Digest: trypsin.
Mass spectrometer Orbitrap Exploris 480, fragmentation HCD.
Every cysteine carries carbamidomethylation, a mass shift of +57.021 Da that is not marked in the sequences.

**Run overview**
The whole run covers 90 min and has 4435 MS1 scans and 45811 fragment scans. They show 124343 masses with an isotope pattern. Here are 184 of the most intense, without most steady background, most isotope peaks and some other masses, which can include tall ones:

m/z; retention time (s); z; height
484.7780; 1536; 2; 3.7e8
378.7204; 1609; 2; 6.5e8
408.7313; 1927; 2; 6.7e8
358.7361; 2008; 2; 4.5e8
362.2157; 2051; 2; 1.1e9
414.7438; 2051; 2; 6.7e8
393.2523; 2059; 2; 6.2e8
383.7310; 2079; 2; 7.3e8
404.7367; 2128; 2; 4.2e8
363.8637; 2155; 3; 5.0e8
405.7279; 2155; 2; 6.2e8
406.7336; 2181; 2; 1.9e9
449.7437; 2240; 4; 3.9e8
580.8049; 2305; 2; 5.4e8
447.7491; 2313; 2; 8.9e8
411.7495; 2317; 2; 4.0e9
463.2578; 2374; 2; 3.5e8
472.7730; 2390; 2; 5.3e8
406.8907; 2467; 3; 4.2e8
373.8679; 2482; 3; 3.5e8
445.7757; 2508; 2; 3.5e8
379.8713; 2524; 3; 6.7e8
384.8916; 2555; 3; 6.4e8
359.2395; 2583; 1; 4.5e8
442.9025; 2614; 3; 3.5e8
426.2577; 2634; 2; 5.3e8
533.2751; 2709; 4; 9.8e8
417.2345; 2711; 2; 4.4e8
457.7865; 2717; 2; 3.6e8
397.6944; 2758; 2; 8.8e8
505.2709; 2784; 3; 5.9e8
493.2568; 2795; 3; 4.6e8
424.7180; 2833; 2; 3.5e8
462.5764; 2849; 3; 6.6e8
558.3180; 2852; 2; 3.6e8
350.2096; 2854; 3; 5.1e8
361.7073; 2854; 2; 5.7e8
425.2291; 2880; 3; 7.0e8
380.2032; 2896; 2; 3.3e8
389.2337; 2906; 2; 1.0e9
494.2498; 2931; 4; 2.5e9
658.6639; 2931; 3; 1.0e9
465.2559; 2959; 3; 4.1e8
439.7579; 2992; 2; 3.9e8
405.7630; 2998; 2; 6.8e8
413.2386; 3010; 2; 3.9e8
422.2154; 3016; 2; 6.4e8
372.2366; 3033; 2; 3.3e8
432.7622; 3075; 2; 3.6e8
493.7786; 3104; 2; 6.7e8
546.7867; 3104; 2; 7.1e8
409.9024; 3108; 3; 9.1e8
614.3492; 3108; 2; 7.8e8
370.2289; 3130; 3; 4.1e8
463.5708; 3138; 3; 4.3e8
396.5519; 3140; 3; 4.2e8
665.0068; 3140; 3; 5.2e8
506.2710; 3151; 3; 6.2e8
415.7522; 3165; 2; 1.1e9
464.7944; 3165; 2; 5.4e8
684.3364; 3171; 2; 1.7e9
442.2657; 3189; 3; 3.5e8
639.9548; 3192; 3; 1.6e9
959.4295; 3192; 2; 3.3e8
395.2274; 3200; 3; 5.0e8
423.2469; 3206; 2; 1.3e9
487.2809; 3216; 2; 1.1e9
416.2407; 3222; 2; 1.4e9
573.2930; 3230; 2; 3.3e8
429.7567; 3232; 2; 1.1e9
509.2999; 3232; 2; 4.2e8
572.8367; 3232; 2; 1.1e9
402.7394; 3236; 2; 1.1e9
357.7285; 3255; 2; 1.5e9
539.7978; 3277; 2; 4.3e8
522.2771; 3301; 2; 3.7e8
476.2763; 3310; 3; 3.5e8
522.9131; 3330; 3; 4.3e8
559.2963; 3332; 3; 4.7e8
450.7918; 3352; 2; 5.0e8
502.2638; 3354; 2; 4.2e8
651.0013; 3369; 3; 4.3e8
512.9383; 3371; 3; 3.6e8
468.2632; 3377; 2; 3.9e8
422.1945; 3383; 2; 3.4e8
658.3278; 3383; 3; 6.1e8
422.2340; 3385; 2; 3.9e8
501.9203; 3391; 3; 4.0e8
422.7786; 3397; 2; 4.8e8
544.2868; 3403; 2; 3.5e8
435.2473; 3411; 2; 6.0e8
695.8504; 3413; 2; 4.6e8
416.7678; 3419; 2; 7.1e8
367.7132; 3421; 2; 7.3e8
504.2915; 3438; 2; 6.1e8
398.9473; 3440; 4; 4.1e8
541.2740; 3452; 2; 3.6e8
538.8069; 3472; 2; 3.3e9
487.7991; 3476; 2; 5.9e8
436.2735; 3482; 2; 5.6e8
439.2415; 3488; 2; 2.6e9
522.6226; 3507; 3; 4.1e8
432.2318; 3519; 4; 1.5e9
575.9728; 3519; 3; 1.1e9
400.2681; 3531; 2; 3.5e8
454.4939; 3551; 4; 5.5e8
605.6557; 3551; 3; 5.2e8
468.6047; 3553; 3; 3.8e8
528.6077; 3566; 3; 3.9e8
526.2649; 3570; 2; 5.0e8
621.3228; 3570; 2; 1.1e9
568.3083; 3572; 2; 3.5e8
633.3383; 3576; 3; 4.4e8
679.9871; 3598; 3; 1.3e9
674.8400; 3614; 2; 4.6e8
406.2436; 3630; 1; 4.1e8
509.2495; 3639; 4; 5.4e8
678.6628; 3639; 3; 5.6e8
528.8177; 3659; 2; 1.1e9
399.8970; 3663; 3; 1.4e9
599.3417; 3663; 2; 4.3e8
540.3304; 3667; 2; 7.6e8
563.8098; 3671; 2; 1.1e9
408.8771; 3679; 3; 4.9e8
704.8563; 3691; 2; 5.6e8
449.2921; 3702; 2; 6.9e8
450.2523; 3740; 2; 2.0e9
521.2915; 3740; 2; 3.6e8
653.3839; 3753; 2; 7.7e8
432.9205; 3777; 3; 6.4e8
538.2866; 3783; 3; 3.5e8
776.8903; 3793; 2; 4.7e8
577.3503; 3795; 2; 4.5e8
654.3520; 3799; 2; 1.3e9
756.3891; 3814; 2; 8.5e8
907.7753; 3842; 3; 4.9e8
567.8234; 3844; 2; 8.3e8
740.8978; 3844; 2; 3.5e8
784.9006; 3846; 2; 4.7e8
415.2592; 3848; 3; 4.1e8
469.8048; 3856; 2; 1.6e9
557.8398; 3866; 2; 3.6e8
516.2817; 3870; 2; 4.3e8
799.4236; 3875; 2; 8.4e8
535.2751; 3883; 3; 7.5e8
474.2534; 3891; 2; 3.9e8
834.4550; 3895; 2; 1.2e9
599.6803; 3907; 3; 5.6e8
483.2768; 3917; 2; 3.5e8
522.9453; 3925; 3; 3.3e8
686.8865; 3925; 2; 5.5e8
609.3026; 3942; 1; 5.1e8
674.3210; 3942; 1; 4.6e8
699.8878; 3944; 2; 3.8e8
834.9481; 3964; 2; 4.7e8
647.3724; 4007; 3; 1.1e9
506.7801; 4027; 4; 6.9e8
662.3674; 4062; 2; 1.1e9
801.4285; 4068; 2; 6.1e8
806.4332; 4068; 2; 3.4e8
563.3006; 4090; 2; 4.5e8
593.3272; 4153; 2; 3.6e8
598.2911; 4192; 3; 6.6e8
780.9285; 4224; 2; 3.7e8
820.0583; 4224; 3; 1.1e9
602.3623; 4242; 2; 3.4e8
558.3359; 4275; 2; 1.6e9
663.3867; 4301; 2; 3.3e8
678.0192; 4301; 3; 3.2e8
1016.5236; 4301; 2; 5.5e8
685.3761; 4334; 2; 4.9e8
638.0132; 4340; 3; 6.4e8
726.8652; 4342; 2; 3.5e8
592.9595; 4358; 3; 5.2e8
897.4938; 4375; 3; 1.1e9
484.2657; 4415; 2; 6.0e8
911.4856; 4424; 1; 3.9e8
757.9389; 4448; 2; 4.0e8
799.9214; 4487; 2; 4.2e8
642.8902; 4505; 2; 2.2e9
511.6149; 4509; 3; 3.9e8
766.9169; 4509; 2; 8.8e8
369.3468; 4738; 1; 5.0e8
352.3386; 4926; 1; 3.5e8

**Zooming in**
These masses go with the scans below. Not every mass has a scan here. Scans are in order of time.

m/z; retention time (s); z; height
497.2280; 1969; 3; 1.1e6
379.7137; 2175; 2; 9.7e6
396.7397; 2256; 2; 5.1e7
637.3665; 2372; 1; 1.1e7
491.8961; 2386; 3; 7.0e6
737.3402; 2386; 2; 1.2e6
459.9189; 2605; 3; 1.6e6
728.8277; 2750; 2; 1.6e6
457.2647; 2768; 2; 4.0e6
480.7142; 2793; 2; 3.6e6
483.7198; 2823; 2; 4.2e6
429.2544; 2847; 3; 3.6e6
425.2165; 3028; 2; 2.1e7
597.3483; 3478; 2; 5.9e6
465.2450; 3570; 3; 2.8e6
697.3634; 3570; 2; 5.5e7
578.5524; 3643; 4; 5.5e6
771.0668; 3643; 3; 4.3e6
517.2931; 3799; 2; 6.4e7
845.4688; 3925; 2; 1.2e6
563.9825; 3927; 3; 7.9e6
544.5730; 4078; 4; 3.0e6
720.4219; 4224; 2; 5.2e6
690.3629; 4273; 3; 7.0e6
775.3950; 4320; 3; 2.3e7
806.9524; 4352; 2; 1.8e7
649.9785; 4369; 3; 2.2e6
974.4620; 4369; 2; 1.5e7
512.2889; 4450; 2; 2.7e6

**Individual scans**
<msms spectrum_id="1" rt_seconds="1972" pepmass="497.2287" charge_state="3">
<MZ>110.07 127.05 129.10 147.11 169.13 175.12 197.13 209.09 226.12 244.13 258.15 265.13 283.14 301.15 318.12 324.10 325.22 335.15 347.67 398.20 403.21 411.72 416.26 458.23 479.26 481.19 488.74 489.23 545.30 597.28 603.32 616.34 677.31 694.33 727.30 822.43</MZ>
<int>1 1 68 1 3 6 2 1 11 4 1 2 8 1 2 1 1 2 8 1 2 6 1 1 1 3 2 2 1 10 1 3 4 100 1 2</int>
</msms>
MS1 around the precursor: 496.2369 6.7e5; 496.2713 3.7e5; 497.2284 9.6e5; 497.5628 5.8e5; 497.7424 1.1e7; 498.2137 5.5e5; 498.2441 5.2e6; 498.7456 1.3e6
Ions assigned: y1 175.12, y3 416.26, y4 545.30, y5 616.34, b7 727.30, H immonium 110.07
Shortlist:
#1 QHESSSAM[+15.9949]AEQLR (probable, 90%)

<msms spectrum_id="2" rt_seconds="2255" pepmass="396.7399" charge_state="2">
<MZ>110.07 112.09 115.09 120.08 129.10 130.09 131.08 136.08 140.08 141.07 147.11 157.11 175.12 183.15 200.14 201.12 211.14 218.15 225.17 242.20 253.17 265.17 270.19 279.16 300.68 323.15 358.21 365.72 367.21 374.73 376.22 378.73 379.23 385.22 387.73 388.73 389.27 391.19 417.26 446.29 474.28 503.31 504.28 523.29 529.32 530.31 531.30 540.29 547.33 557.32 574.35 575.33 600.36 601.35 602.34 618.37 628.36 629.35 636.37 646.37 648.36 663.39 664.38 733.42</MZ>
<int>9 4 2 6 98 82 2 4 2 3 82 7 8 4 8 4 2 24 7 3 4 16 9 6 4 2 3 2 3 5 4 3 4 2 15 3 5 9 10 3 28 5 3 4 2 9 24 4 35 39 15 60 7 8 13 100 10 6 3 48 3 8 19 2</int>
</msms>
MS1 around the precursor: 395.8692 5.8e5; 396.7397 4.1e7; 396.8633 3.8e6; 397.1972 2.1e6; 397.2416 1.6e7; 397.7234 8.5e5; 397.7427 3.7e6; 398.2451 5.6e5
Ions assigned: y1 147.11, y2 218.15, y4 376.22, y5 523.29, y6 636.37, b2 270.19, b3 417.26, b4 474.28, b5 575.33, b6 646.37, y1-H2O 129.10, y1-NH3 130.09, y2-H2O 200.14, y2-NH3 201.12, y4-H2O 358.21, b2-NH3 253.17, b5-H2O 557.32, b5-H2O^2+ 279.16, b6-H2O 628.36, b6-NH3 629.35, a2 242.20, a3 389.27, a4 446.29, a5 547.33, a6 618.37, precursor-H2O^2+ 387.73, R-NH3 immonium 112.09, F immonium 120.08
Shortlist:
#1 RLFGTAK (secure, 99%)

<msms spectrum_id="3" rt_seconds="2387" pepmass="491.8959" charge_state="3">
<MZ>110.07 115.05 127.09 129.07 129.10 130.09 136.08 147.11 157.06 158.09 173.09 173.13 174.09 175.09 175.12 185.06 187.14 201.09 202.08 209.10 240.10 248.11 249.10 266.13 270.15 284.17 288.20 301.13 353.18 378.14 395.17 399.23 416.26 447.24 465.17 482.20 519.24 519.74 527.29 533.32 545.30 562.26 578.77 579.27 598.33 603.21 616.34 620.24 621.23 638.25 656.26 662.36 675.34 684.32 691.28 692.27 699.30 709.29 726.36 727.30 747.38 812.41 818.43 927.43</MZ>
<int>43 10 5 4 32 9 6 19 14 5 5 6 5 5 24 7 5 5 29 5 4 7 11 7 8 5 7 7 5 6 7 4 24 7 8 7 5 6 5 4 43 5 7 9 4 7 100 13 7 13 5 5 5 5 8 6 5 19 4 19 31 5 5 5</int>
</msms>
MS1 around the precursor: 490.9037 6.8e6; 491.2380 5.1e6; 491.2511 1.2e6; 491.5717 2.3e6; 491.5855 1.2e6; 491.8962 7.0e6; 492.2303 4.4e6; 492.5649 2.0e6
Relative to scan 1, the neutral mass is about 16.00 Da lighter. Recurring here: that scan's b7, y1, y3, y4 and y5.
Ions assigned: y1 175.12, y2 288.20, y3 416.26, y4 545.30, y5 616.34, y6 747.38, b2 266.13, b3 395.17, b4 482.20, b6 656.26, b7 727.30, y1-NH3 158.09, y3-NH3 399.23, y4-H2O 527.29, y5-H2O 598.33, b2-H2O 248.11, b2-NH3 249.10, b3-NH3 378.14, b4-NH3 465.17, b6-H2O 638.25, b7-H2O 709.29, a7 699.30, internal AE-CO 173.09, internal AE 201.09, H immonium 110.07
Shortlist:
#1 QHESSSAMAEQLR (secure, 99%)

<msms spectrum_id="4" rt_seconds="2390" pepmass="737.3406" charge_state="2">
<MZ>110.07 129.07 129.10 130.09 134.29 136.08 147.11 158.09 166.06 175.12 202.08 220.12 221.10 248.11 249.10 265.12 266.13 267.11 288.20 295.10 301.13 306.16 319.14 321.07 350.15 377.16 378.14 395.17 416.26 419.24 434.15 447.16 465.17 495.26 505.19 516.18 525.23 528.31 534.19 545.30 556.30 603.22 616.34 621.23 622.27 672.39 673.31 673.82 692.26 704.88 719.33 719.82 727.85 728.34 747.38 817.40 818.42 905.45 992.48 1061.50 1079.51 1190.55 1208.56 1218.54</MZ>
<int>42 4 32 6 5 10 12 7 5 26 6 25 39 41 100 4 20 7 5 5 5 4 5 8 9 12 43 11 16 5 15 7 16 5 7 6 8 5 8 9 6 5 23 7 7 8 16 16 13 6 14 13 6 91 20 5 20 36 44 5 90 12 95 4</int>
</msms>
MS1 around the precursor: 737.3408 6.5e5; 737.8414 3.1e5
Same neutral mass as scan 3, at another charge and at about the same time. Shared peaks include scan 3's b2, b3, y1, y2, y3, y4, y5 and y6.
Ions assigned: y1 175.12, y2 288.20, y3 416.26, y4 545.30, y5 616.34, y6 747.38, y7 818.42, y8 905.45, y9 992.48, y10 1079.51, y11 1208.56, y12^2+ 673.31, b2 266.13, b3 395.17, y1-NH3 158.09, y10-H2O 1061.50, y11-H2O 1190.55, b2-H2O 248.11, b2-NH3 249.10, b3-H2O 377.16, b3-NH3 378.14, b4-NH3 465.17, precursor-H2O^2+ 728.34, internal HE 267.11, H immonium 110.07
Shortlist:
#1 QHESSSAMAEQLR (secure, 99%)

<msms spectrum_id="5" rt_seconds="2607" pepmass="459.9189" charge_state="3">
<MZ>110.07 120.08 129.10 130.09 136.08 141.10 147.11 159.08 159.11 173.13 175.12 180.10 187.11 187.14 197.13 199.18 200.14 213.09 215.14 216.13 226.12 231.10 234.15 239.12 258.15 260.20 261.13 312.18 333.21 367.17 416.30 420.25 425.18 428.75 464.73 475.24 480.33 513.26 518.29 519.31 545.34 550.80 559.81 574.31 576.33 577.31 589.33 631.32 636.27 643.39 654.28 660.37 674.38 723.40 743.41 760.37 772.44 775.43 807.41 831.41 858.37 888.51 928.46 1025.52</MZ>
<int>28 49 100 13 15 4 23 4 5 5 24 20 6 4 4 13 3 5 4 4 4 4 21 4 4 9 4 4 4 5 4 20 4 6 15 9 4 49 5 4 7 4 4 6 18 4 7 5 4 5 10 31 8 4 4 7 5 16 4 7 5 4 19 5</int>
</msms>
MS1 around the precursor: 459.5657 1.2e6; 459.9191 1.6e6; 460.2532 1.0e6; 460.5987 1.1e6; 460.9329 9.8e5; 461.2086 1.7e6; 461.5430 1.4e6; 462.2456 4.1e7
Ions assigned: y1 175.12, y3 416.30, y4 545.34, y5 674.38, y6 775.43, y7 888.51, y9^2+ 559.81, y3-NH3^2+ 200.14, y9-H2O^2+ 550.80
Shortlist:
#1 MKETITEELKR (probable, 90%)
Apparently also in the isolation window: IIKPPAGEVYHR [z=3] - y2 312.18, y3 475.24, y4 574.31, y6 760.37, y7 831.41, y8 928.46, y9 1025.52

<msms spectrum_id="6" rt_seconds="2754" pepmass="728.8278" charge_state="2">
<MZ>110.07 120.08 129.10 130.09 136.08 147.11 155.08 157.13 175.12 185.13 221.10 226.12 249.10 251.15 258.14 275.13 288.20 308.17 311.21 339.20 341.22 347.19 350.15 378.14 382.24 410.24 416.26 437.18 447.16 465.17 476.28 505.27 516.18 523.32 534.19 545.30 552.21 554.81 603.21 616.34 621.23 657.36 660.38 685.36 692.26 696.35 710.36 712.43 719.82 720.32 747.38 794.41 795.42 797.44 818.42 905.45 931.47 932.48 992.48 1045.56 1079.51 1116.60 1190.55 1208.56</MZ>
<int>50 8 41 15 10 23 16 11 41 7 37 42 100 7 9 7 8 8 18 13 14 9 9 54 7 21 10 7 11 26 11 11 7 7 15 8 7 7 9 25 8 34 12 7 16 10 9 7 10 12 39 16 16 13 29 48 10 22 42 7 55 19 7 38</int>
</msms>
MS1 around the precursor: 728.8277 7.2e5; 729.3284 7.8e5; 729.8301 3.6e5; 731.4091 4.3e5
Against scan 3, this peptide measures about 17.02 Da lighter. Recurring here: that scan's y1, y2, y3, y4, y5 and y6. Shifted by that mass: scan 3's b2 to 249.10, b3 to 378.14, b4 to 465.17.
Ions assigned: y1 175.12, y2 288.20, y3 416.26, y4 545.30, y5 616.34, y6 747.38, y7 818.42, y8 905.45, y9 992.48, y10 1079.51, y11 1208.56, b2 249.10, b3 378.14, b4 465.17, b5 552.21, y11-H2O 1190.55, b4-H2O 447.16, b5-H2O 534.19, b6-H2O 621.23, b7-H2O 692.26, a2 221.10, a3 350.15, a4 437.18, precursor-H2O^2+ 719.82, H immonium 110.07, precursor-H2O^2+ M+1 720.32
Shortlist:
#1 [-17.0265]-QHESSSAMAEQLR (secure, 99%)

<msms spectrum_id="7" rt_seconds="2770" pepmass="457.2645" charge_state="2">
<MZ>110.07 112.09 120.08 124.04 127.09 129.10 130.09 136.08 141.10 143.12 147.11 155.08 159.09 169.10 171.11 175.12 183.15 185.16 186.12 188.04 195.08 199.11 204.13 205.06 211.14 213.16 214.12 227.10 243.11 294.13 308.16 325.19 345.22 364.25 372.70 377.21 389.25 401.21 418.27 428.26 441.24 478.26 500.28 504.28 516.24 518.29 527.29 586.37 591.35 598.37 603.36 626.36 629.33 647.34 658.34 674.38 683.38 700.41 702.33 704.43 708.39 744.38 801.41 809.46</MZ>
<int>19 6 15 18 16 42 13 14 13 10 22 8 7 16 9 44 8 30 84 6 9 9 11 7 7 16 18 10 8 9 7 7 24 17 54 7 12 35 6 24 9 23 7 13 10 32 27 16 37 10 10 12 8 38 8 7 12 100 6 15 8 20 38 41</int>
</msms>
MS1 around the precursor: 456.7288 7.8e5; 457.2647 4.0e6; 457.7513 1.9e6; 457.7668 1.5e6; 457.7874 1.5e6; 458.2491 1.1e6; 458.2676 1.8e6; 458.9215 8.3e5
Ions assigned: y1 175.12, y3 345.22, y5 586.37, y6 700.41, b2 214.12, y6-NH3 683.38, a2 186.12, R-NH3 immonium 112.09
Shortlist:
#1 NVNQLGIR (uncertain, 50%)

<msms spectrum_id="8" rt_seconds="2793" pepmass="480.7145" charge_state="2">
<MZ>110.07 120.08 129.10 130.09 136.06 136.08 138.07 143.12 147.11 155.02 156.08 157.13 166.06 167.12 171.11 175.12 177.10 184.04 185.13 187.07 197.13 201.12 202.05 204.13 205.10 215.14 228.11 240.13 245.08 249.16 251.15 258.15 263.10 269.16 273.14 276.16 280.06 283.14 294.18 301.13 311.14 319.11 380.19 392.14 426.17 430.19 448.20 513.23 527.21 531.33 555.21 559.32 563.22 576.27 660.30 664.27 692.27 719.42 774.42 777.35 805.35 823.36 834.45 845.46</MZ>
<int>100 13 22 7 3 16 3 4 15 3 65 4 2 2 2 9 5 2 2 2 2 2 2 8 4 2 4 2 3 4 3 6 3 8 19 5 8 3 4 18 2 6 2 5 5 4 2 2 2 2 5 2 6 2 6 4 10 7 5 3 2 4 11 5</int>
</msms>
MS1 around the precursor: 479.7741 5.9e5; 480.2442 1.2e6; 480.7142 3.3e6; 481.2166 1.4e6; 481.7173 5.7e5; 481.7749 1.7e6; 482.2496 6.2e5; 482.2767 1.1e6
Ions assigned: y1 156.08, y2 269.16, y4 513.23, y5 660.30, y6 823.36, b2 301.13, b3 448.20, b4 563.22, b5 692.27, b6 805.35, y1-H2O 138.07, y2-H2O 251.15, y3-H2O 380.19, b3-H2O 430.19, a2 273.14, a5 664.27, a6 777.35, internal DE 245.08, internal FD 263.10, internal YF-CO 283.14, internal YF 311.14, internal FDE 392.14, internal YFD 426.17, internal YFDE 555.21, H immonium 110.07, F immonium 120.08, Y immonium 136.08
Shortlist:
#1 HYFDEIH (secure, 99%)

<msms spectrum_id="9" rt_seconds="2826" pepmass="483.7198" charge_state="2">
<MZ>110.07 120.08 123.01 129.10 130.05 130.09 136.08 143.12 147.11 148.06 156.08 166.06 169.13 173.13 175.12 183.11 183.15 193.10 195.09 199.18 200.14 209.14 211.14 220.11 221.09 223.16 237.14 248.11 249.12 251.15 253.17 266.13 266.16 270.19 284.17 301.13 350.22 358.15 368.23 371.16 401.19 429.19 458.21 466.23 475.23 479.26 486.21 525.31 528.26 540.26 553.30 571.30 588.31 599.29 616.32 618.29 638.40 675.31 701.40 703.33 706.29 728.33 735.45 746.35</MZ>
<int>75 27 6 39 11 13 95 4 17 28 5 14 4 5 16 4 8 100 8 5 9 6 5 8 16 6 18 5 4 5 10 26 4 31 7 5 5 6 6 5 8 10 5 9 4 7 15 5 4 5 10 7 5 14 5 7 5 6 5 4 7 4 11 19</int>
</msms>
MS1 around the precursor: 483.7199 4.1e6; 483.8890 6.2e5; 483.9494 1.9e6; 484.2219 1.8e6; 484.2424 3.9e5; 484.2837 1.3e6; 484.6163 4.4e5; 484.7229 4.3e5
Ions assigned: y1 148.06, y5 618.29, y6 675.31, y7 746.35, b2 221.09, b5 486.21, b7 706.29, y1-H2O 130.05, y7-H2O 728.33, a2 193.10, a5 458.21, internal GH 195.09, internal AGH 266.13, internal HY 301.13, internal GHY 358.15, internal YAGH 429.19, H immonium 110.07, Y immonium 136.08
Shortlist:
#1 GYAGHYGLE (secure, 99%)

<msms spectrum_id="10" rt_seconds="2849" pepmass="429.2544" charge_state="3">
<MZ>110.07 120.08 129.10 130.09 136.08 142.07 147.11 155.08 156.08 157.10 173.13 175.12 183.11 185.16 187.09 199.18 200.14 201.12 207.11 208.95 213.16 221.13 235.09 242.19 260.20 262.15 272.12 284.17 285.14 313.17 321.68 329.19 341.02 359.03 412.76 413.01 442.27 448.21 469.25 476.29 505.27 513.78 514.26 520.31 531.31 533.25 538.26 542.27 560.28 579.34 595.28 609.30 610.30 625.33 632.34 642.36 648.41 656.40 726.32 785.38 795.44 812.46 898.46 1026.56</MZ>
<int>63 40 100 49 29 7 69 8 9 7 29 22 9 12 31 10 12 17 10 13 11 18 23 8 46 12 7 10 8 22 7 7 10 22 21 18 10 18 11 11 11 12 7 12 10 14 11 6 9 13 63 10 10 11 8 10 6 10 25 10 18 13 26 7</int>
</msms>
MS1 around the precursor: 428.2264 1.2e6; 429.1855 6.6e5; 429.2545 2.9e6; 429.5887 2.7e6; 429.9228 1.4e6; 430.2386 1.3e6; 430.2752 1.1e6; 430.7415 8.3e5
Ions assigned: y1 147.11, y2 260.20, y5 531.31, y10^2+ 579.34, b2 242.19, b5 642.36, b5^2+ 321.68, b7 812.46, b9 1026.56, b9^2+ 513.78, y1-H2O 129.10, y1-NH3 130.09, b5-NH3 625.33, b5-NH3^2+ 313.17, b7-NH3 795.44, b9-NH3^2+ 505.27, internal GVD 272.12, internal IRED 514.26
Shortlist:
#1 KIREDLGVDLK (secure, 99%)

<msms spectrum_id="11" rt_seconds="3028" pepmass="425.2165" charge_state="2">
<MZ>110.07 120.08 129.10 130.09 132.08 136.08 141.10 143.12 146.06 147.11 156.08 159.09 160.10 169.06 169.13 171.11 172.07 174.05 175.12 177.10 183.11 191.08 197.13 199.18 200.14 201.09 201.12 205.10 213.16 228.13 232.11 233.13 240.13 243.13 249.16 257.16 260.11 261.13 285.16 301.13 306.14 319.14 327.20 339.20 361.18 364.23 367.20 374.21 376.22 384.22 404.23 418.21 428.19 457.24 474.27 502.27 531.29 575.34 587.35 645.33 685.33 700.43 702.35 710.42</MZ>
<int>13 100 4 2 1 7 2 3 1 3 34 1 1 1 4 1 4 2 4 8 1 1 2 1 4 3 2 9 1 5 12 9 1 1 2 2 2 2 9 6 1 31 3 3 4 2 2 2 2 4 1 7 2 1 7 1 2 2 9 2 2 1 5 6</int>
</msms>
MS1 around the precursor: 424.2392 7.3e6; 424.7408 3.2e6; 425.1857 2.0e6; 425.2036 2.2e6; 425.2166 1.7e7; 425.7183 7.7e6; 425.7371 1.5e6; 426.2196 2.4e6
Ions assigned: y1 156.08, y3 418.21, y5 645.33, y6 702.35, b2 205.10, b3 319.14, b5 531.29, y6-NH3 685.33, b3-H2O 301.13, a2 177.10, internal GN 172.07, internal NI-CO 200.14, internal IV 213.16, internal NI 228.13, internal GNI 285.16, internal NIV 327.20, internal GNIV 384.22, H immonium 110.07, F immonium 120.08, Y immonium 136.08
Shortlist:
#1 FGNIVYH (secure, 98%)

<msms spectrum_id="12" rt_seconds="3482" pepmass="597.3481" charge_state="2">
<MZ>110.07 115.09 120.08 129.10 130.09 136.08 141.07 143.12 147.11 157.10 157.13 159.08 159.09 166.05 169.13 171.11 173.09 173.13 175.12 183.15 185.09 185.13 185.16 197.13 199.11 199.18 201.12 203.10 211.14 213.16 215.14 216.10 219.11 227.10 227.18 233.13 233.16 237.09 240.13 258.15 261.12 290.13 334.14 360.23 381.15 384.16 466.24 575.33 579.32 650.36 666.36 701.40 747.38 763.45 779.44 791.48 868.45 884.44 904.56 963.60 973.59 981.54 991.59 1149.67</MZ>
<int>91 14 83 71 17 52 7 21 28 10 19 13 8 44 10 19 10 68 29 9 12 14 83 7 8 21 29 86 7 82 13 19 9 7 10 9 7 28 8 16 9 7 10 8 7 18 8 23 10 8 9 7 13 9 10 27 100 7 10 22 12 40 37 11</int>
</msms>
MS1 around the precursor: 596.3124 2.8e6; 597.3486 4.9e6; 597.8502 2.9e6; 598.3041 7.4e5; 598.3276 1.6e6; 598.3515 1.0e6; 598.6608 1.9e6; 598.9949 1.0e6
Ions assigned: y2 203.10, y3 290.13, y8 868.45, y9 981.54, b2 213.16, b7 791.48, b8 904.56, b9 991.59, y2-H2O 185.09, b9-H2O 973.59, a2 185.16, a9 963.60, internal PRPD 466.24, internal PRPDI 579.32, internal PRPDIS 666.36
Shortlist:
#1 VIIPRPDISPS (secure, 99%)

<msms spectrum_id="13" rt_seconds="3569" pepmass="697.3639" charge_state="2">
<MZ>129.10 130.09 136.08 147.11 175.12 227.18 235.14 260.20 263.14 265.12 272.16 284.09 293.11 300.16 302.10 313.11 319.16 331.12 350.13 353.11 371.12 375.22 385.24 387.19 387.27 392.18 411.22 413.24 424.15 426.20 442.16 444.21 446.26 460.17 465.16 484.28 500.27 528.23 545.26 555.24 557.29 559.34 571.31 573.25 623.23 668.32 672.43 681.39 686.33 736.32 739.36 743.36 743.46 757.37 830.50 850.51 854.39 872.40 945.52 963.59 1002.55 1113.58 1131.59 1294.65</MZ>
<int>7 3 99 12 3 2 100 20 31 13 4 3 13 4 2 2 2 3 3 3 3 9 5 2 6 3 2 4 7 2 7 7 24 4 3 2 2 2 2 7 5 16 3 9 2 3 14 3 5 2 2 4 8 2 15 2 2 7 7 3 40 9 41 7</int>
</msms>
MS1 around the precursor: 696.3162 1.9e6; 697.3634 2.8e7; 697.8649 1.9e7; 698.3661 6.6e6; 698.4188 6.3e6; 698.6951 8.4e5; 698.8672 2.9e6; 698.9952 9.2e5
Ions assigned: y1 147.11, y2 260.20, y3 375.22, y4 446.26, y5 559.34, y6 672.43, y7 743.46, y8 830.50, y9 945.52, y10 1002.55, y11 1131.59, y12 1294.65, b2 263.14, b3 392.18, y1-H2O 129.10, y1-NH3 130.09, y11-H2O 1113.58, y11-H2O^2+ 557.29, a2 235.14, internal LI 227.18, internal YE-CO 265.12, internal SAL 272.16, internal EGD-H2O 284.09, internal YE 293.11, internal IAD 300.16, internal EGD 302.10, internal GDSA 331.12, internal YEG 350.13, internal SALI 385.24, internal DSAL 387.19, internal LIAD 413.24, internal YEGD 465.16, Y immonium 136.08
Shortlist:
#1 VYEGDSALIADIK (secure, 99%)

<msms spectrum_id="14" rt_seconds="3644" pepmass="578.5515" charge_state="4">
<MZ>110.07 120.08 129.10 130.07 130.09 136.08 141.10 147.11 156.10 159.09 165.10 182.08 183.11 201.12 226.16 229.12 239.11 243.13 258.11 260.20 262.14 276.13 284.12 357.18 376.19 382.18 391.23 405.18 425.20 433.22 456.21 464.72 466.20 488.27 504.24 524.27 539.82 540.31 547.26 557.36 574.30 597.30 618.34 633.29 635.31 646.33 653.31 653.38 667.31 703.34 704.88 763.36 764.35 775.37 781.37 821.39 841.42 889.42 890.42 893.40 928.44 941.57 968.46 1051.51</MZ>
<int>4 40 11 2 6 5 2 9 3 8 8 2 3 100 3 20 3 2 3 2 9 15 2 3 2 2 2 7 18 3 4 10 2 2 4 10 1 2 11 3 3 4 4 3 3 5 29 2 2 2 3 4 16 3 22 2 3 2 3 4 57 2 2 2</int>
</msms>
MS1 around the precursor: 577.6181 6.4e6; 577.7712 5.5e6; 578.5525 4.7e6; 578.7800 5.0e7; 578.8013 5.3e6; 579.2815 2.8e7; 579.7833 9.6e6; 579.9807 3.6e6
Ions assigned: y1 147.11, y2 260.20, y5 557.36, y9 941.57, y10^2+ 539.82, y14^2+ 704.88, b3 433.22, b4 547.26, b5 646.33, b6 775.37, y1-H2O 129.10, y1-NH3 130.09, a5 618.34, precursor-NH3^4+ 574.30, H immonium 110.07, F immonium 120.08, y10^2+ M+1 540.31
Shortlist:
#1 RFENVEQGAMAHGIDVPSLIK (secure, 98%)

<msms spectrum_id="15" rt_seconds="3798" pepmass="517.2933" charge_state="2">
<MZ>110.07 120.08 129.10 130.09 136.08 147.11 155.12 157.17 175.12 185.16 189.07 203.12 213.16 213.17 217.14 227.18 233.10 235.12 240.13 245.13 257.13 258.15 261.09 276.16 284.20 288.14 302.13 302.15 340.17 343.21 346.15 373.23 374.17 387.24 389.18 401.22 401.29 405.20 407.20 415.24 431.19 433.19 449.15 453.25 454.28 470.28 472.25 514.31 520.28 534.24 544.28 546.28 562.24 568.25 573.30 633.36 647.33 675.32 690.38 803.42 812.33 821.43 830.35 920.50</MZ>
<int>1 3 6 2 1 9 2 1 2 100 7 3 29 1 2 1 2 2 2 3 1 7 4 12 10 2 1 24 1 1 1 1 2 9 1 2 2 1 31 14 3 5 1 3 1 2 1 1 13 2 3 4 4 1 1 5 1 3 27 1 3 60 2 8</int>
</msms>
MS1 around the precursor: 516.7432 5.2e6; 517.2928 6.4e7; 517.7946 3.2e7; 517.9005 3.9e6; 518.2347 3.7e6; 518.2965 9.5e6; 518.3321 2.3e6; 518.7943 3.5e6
Ions assigned: y1 147.11, y2 276.16, y3 407.20, y4 520.28, y5 633.36, y6 690.38, y7 821.43, y8 920.50, b2 213.16, b4 401.22, b5 514.31, y1-H2O 129.10, y1-NH3 130.09, y2-H2O 258.15, y3-H2O 389.18, y7-H2O 803.42, a2 185.16, a4 373.23, internal MG 189.07, internal IM-CO 217.14, internal LI 227.18, internal ME-CO 233.10, internal IM 245.13, internal ME 261.09, internal GLI 284.20, internal VMG 288.14, internal MGL 302.15, internal IME 374.17, internal MGLI 415.24
Shortlist:
#1 LVMGLIMEK (secure, 99%)

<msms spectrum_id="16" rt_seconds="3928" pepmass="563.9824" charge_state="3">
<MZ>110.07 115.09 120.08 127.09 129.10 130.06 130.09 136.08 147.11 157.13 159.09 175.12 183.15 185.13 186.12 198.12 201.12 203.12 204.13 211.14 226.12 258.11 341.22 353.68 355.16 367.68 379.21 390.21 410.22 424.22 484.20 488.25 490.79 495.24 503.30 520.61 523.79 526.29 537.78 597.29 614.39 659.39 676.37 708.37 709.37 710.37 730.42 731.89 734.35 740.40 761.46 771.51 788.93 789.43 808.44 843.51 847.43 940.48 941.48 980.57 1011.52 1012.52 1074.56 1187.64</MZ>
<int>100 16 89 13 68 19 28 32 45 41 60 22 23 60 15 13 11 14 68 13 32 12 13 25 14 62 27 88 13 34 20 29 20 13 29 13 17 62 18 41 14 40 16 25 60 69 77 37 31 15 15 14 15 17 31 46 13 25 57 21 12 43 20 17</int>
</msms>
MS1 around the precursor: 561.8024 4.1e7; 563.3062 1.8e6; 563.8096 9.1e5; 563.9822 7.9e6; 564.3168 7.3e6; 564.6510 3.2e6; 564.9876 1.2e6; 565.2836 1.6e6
Ions assigned: y1 147.11, y2 204.13, y3 390.21, y4 503.30, y6 659.39, y7 730.42, y8 843.51, y9 980.57, y9^2+ 490.79, y12^2+ 676.37, y13^2+ 740.40, y14^2+ 788.93, y14^3+ 526.29, b2 211.14, b5 597.29, b6 710.37, b7 847.43, b7^2+ 424.22, b11 1187.64, y1-H2O 129.10, y1-NH3 130.09, y2-H2O 186.12, y13-NH3^2+ 731.89, a2 183.15, internal LA-CO 157.13, internal LA 185.13, internal PQ-CO 198.12, internal PQ 226.12, internal QE 258.11, internal LAGV 341.22, internal PQE 355.16, internal HLAG 379.21, internal PQEE 484.20, internal PQEELH 734.35, H immonium 110.07, W immonium 159.09, y14^2+ M+1 789.43
Shortlist:
#1 LPQEELHLAGVIWGK (secure, 99%)

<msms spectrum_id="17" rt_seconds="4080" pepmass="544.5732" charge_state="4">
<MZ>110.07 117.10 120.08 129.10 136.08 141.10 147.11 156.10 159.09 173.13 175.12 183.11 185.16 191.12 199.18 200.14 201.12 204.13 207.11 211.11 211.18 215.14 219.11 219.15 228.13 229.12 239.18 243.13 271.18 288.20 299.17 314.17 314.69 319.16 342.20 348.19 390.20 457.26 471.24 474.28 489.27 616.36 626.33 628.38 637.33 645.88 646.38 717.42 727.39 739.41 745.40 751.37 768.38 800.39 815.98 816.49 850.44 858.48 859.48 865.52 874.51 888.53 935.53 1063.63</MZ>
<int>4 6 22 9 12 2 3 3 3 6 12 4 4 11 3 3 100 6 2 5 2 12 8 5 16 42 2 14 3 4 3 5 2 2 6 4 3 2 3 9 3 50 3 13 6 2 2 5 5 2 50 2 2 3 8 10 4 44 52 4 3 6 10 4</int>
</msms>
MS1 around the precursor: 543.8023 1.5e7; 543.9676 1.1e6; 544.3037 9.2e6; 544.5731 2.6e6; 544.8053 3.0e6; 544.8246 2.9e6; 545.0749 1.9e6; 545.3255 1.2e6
Ions assigned: y1 147.11, y2 204.13, y3 319.16, y4 390.20, y5 489.27, y6 626.33, y7 739.41, y9 935.53, y10 1063.63, y12^2+ 645.88, y16^2+ 815.98, y17^2+ 865.52, b2 228.13, b3 299.17, y1-H2O 129.10, b2-NH3 211.11, a2 200.14, a3 271.18, H immonium 110.07, F immonium 120.08, y12^2+ M+1 646.38, y16^2+ M+1 816.49
Shortlist:
#1 VQAFVGGLLNIKPVLHVADGK (secure, 99%)

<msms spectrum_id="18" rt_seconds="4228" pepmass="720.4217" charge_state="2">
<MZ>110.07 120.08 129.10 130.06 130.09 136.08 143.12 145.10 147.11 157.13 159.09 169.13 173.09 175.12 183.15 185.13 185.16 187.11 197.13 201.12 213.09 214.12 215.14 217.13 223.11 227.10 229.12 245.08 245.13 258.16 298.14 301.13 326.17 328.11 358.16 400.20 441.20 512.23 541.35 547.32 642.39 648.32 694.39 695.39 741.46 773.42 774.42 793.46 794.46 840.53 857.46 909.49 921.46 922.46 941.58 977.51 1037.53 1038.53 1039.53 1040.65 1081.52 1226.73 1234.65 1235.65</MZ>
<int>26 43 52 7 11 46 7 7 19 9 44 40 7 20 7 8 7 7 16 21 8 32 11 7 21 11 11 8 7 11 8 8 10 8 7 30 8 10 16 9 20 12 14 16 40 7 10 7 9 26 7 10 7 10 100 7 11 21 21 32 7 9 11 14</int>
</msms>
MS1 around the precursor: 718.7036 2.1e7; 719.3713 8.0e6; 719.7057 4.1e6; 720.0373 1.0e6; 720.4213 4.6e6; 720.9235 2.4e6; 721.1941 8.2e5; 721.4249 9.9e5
Ions assigned: y1 175.12, y5 541.35, y6 642.39, y7 741.46, y8 840.53, y9 941.58, y10 1040.65, y11 1226.73, b2 214.12, b3 400.20, W immonium 159.09
Shortlist:
#1 VNWVTVVTPVGLR (secure, 99%)

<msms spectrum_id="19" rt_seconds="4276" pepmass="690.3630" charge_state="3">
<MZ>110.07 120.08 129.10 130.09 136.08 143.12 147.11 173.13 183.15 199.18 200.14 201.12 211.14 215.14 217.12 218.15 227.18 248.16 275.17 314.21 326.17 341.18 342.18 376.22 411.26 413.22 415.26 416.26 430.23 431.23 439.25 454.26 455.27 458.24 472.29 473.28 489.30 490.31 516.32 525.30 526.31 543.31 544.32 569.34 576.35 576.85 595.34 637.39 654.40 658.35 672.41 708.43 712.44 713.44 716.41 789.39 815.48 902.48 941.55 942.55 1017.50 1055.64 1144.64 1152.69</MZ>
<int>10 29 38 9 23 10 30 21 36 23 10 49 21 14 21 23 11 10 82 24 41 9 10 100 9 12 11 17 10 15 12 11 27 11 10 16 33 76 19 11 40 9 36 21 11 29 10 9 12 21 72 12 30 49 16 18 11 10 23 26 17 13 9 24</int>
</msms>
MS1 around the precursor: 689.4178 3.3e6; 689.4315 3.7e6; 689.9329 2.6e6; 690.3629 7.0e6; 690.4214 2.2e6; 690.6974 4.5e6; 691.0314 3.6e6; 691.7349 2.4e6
Ions assigned: y1 147.11, y4 458.24, y6 658.35, y7 789.39, y8 902.48, y9 1017.50, b2 211.14, b4 439.25, b6 637.39, b7 708.43, y1-H2O 129.10, y1-NH3 130.09, a2 183.15, a4 411.26, H immonium 110.07
Shortlist:
#1 IPIDVVAMNVDLMTVSSHK (probable, 90%)

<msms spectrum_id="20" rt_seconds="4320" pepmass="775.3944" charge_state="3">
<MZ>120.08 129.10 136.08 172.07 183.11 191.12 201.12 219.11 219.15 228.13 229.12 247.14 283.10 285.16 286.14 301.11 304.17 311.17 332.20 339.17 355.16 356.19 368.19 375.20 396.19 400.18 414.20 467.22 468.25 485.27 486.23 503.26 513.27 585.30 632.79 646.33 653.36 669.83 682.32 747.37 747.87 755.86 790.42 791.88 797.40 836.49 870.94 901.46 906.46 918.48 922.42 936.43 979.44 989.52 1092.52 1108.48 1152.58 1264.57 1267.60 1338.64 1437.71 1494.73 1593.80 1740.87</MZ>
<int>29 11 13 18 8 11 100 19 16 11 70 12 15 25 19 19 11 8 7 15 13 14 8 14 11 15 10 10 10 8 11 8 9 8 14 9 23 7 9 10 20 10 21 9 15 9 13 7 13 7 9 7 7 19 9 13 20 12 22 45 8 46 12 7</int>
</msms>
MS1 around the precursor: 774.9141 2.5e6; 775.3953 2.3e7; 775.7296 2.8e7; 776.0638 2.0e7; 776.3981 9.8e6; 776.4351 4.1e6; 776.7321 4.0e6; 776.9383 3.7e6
Ions assigned: y6 653.36, y7 790.42, y8 918.48, y9 989.52, y10 1152.58, y11 1267.60, y12 1338.64, y12^2+ 669.83, y13 1437.71, y14 1494.73, y14^2+ 747.87, y15 1593.80, y15^2+ 797.40, y16 1740.87, y16^2+ 870.94, y17^2+ 906.46, b2 229.12, b3 286.14, b4 400.18, b5 513.27, y8-NH3 901.46, a2 201.12, a5 485.27, internal GN 172.07, internal AF-CO 191.12, internal AF 219.11, internal FV-CO 219.15, internal NL 228.13, internal FV 247.14, internal EGN-H2O 283.10, internal GNL 285.16, internal EGN 301.11, internal FVG 304.17, internal LAF 332.20, internal GNLA 356.19, internal AFVG 375.20, internal EGNL 414.20, F immonium 120.08, Y immonium 136.08
Shortlist:
#1 VEGNLAFVGVADYAQHHLGDIV (secure, 99%)

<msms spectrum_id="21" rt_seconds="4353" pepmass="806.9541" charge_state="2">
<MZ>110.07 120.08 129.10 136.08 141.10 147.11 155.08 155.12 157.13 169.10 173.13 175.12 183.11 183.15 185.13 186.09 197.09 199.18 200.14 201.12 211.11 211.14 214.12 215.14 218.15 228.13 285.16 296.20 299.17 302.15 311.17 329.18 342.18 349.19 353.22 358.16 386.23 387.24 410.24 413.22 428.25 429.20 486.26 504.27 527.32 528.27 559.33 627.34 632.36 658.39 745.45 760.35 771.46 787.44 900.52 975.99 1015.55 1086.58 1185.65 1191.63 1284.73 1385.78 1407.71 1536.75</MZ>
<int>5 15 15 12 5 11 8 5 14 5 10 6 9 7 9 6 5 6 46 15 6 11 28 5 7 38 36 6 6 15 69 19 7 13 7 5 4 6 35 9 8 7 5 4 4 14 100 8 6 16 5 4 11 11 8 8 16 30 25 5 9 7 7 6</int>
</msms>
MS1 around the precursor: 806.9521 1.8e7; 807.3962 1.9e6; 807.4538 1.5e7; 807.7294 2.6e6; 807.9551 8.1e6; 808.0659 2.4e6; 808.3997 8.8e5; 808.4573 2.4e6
Ions assigned: y1 147.11, y2 218.15, y3 349.19, y5 559.33, y6 658.39, y7 787.44, y8 900.52, y9 1015.55, y10 1086.58, y11 1185.65, y12 1284.73, y13 1385.78, b2 228.13, b3 329.18, b4 428.25, b5 527.32, y1-H2O 129.10, y2-NH3 201.12, b2-NH3 211.11, b3-H2O 311.17, b4-H2O 410.24, a2 200.14, internal PL-CO 183.15, internal PL 211.14, internal LT 215.14, internal DLE 358.16, internal PLMA 413.22, internal ADLE 429.20
Shortlist:
#1 NLTVVADLEVPLMAK (secure, 99%)

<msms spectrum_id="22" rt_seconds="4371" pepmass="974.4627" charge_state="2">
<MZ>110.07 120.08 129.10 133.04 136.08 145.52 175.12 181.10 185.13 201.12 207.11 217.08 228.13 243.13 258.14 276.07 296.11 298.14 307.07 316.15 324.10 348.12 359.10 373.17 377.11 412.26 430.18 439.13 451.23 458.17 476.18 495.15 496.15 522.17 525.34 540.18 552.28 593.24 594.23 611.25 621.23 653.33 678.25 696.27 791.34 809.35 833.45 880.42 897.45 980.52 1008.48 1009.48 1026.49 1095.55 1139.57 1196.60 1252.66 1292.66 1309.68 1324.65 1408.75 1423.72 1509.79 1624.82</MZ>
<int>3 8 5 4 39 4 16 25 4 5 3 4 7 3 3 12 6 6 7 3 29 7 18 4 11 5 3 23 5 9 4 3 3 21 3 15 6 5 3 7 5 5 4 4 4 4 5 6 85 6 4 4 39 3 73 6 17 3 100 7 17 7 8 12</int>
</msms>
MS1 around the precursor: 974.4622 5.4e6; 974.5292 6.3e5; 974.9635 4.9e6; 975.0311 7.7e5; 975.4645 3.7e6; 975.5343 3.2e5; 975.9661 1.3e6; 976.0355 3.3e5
Ions assigned: y1 175.12, y3 451.23, y4 552.28, y5 653.33, y7 897.45, y8 1026.49, y9 1139.57, y10 1252.66, y11 1309.68, y12 1408.75, y13 1509.79, y14 1624.82, b2 324.10, b3 439.13, b4 540.18, b6 696.27, b7 809.35, y7-NH3 880.42, y8-H2O 1008.48, b4-H2O 522.17, b5-H2O 621.23, b6-H2O 678.25, b7-H2O 791.34, a2 296.11, internal TV 201.12, internal DT 217.08, internal LE 243.13, internal TVG 258.14, internal CD 276.07, internal DTV-H2O 298.14, internal DTV 316.15, internal CDT-H2O 359.10, internal DTVG 373.17, internal CDT 377.11, internal CDTV 476.18, F immonium 120.08, C(cam) immonium 133.04, Y immonium 136.08, y8-H2O M+1 1009.48
Shortlist:
#1 YCDTVGILEPFTTFER (secure, 99%)

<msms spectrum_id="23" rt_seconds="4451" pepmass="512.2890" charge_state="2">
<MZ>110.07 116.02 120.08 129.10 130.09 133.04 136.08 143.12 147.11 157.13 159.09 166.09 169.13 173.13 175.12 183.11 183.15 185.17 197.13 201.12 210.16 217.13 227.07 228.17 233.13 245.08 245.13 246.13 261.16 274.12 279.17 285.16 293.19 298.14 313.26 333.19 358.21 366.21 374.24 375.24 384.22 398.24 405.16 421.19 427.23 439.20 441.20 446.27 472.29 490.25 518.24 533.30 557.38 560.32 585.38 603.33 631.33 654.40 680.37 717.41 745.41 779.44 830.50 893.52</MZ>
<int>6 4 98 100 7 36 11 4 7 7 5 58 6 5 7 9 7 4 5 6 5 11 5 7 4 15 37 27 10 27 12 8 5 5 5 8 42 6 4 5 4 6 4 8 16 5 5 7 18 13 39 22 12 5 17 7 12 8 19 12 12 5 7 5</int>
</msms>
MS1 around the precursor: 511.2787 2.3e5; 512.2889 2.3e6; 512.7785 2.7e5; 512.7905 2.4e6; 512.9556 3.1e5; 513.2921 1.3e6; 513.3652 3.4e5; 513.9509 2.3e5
Ions assigned: y1 166.09, y2 279.17, y3 439.20, b2 228.17, b4 472.29, b5 585.38, b5^2+ 293.19, b6 745.41, y3-H2O 421.19, b2-H2O 210.16, a5 557.38, a6 717.41, internal PFL 358.21, internal PFLC 518.24, internal PFLCL 631.33, F immonium 120.08, C(cam) immonium 133.04
Shortlist:
#1 KVPFLCLF (secure, 98%)

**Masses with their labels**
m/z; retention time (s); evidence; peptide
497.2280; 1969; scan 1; QHESSSAM[+15.9949]AEQLR
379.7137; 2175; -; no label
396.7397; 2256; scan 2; RLFGTAK
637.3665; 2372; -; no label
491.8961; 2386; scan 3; QHESSSAMAEQLR
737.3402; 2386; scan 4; QHESSSAMAEQLR
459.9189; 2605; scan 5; MKETITEELKR
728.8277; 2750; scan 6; [-17.0265]-QHESSSAMAEQLR
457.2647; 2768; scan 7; NVNQLGIR (only a guess)
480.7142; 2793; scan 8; HYFDEIH
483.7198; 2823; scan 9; GYAGHYGLE
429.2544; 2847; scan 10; KIREDLGVDLK
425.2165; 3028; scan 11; FGNIVYH
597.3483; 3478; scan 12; VIIPRPDISPS
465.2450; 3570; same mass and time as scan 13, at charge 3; VYEGDSALIADIK
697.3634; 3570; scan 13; VYEGDSALIADIK
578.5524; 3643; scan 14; RFENVEQGAMAHGIDVPSLIK
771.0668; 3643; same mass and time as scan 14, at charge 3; RFENVEQGAMAHGIDVPSLIK
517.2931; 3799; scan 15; LVMGLIMEK
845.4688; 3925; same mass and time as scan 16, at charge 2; LPQEELHLAGVIWGK
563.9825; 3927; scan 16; LPQEELHLAGVIWGK
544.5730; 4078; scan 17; VQAFVGGLLNIKPVLHVADGK
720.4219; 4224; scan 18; VNWVTVVTPVGLR
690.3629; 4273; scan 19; IPIDVVAMNVDLMTVSSHK
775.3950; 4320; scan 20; VEGNLAFVGVADYAQHHLGDIV
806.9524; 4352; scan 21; NLTVVADLEVPLMAK
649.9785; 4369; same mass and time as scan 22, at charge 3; YCDTVGILEPFTTFER
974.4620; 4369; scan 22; YCDTVGILEPFTTFER
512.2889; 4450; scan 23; KVPFLCLF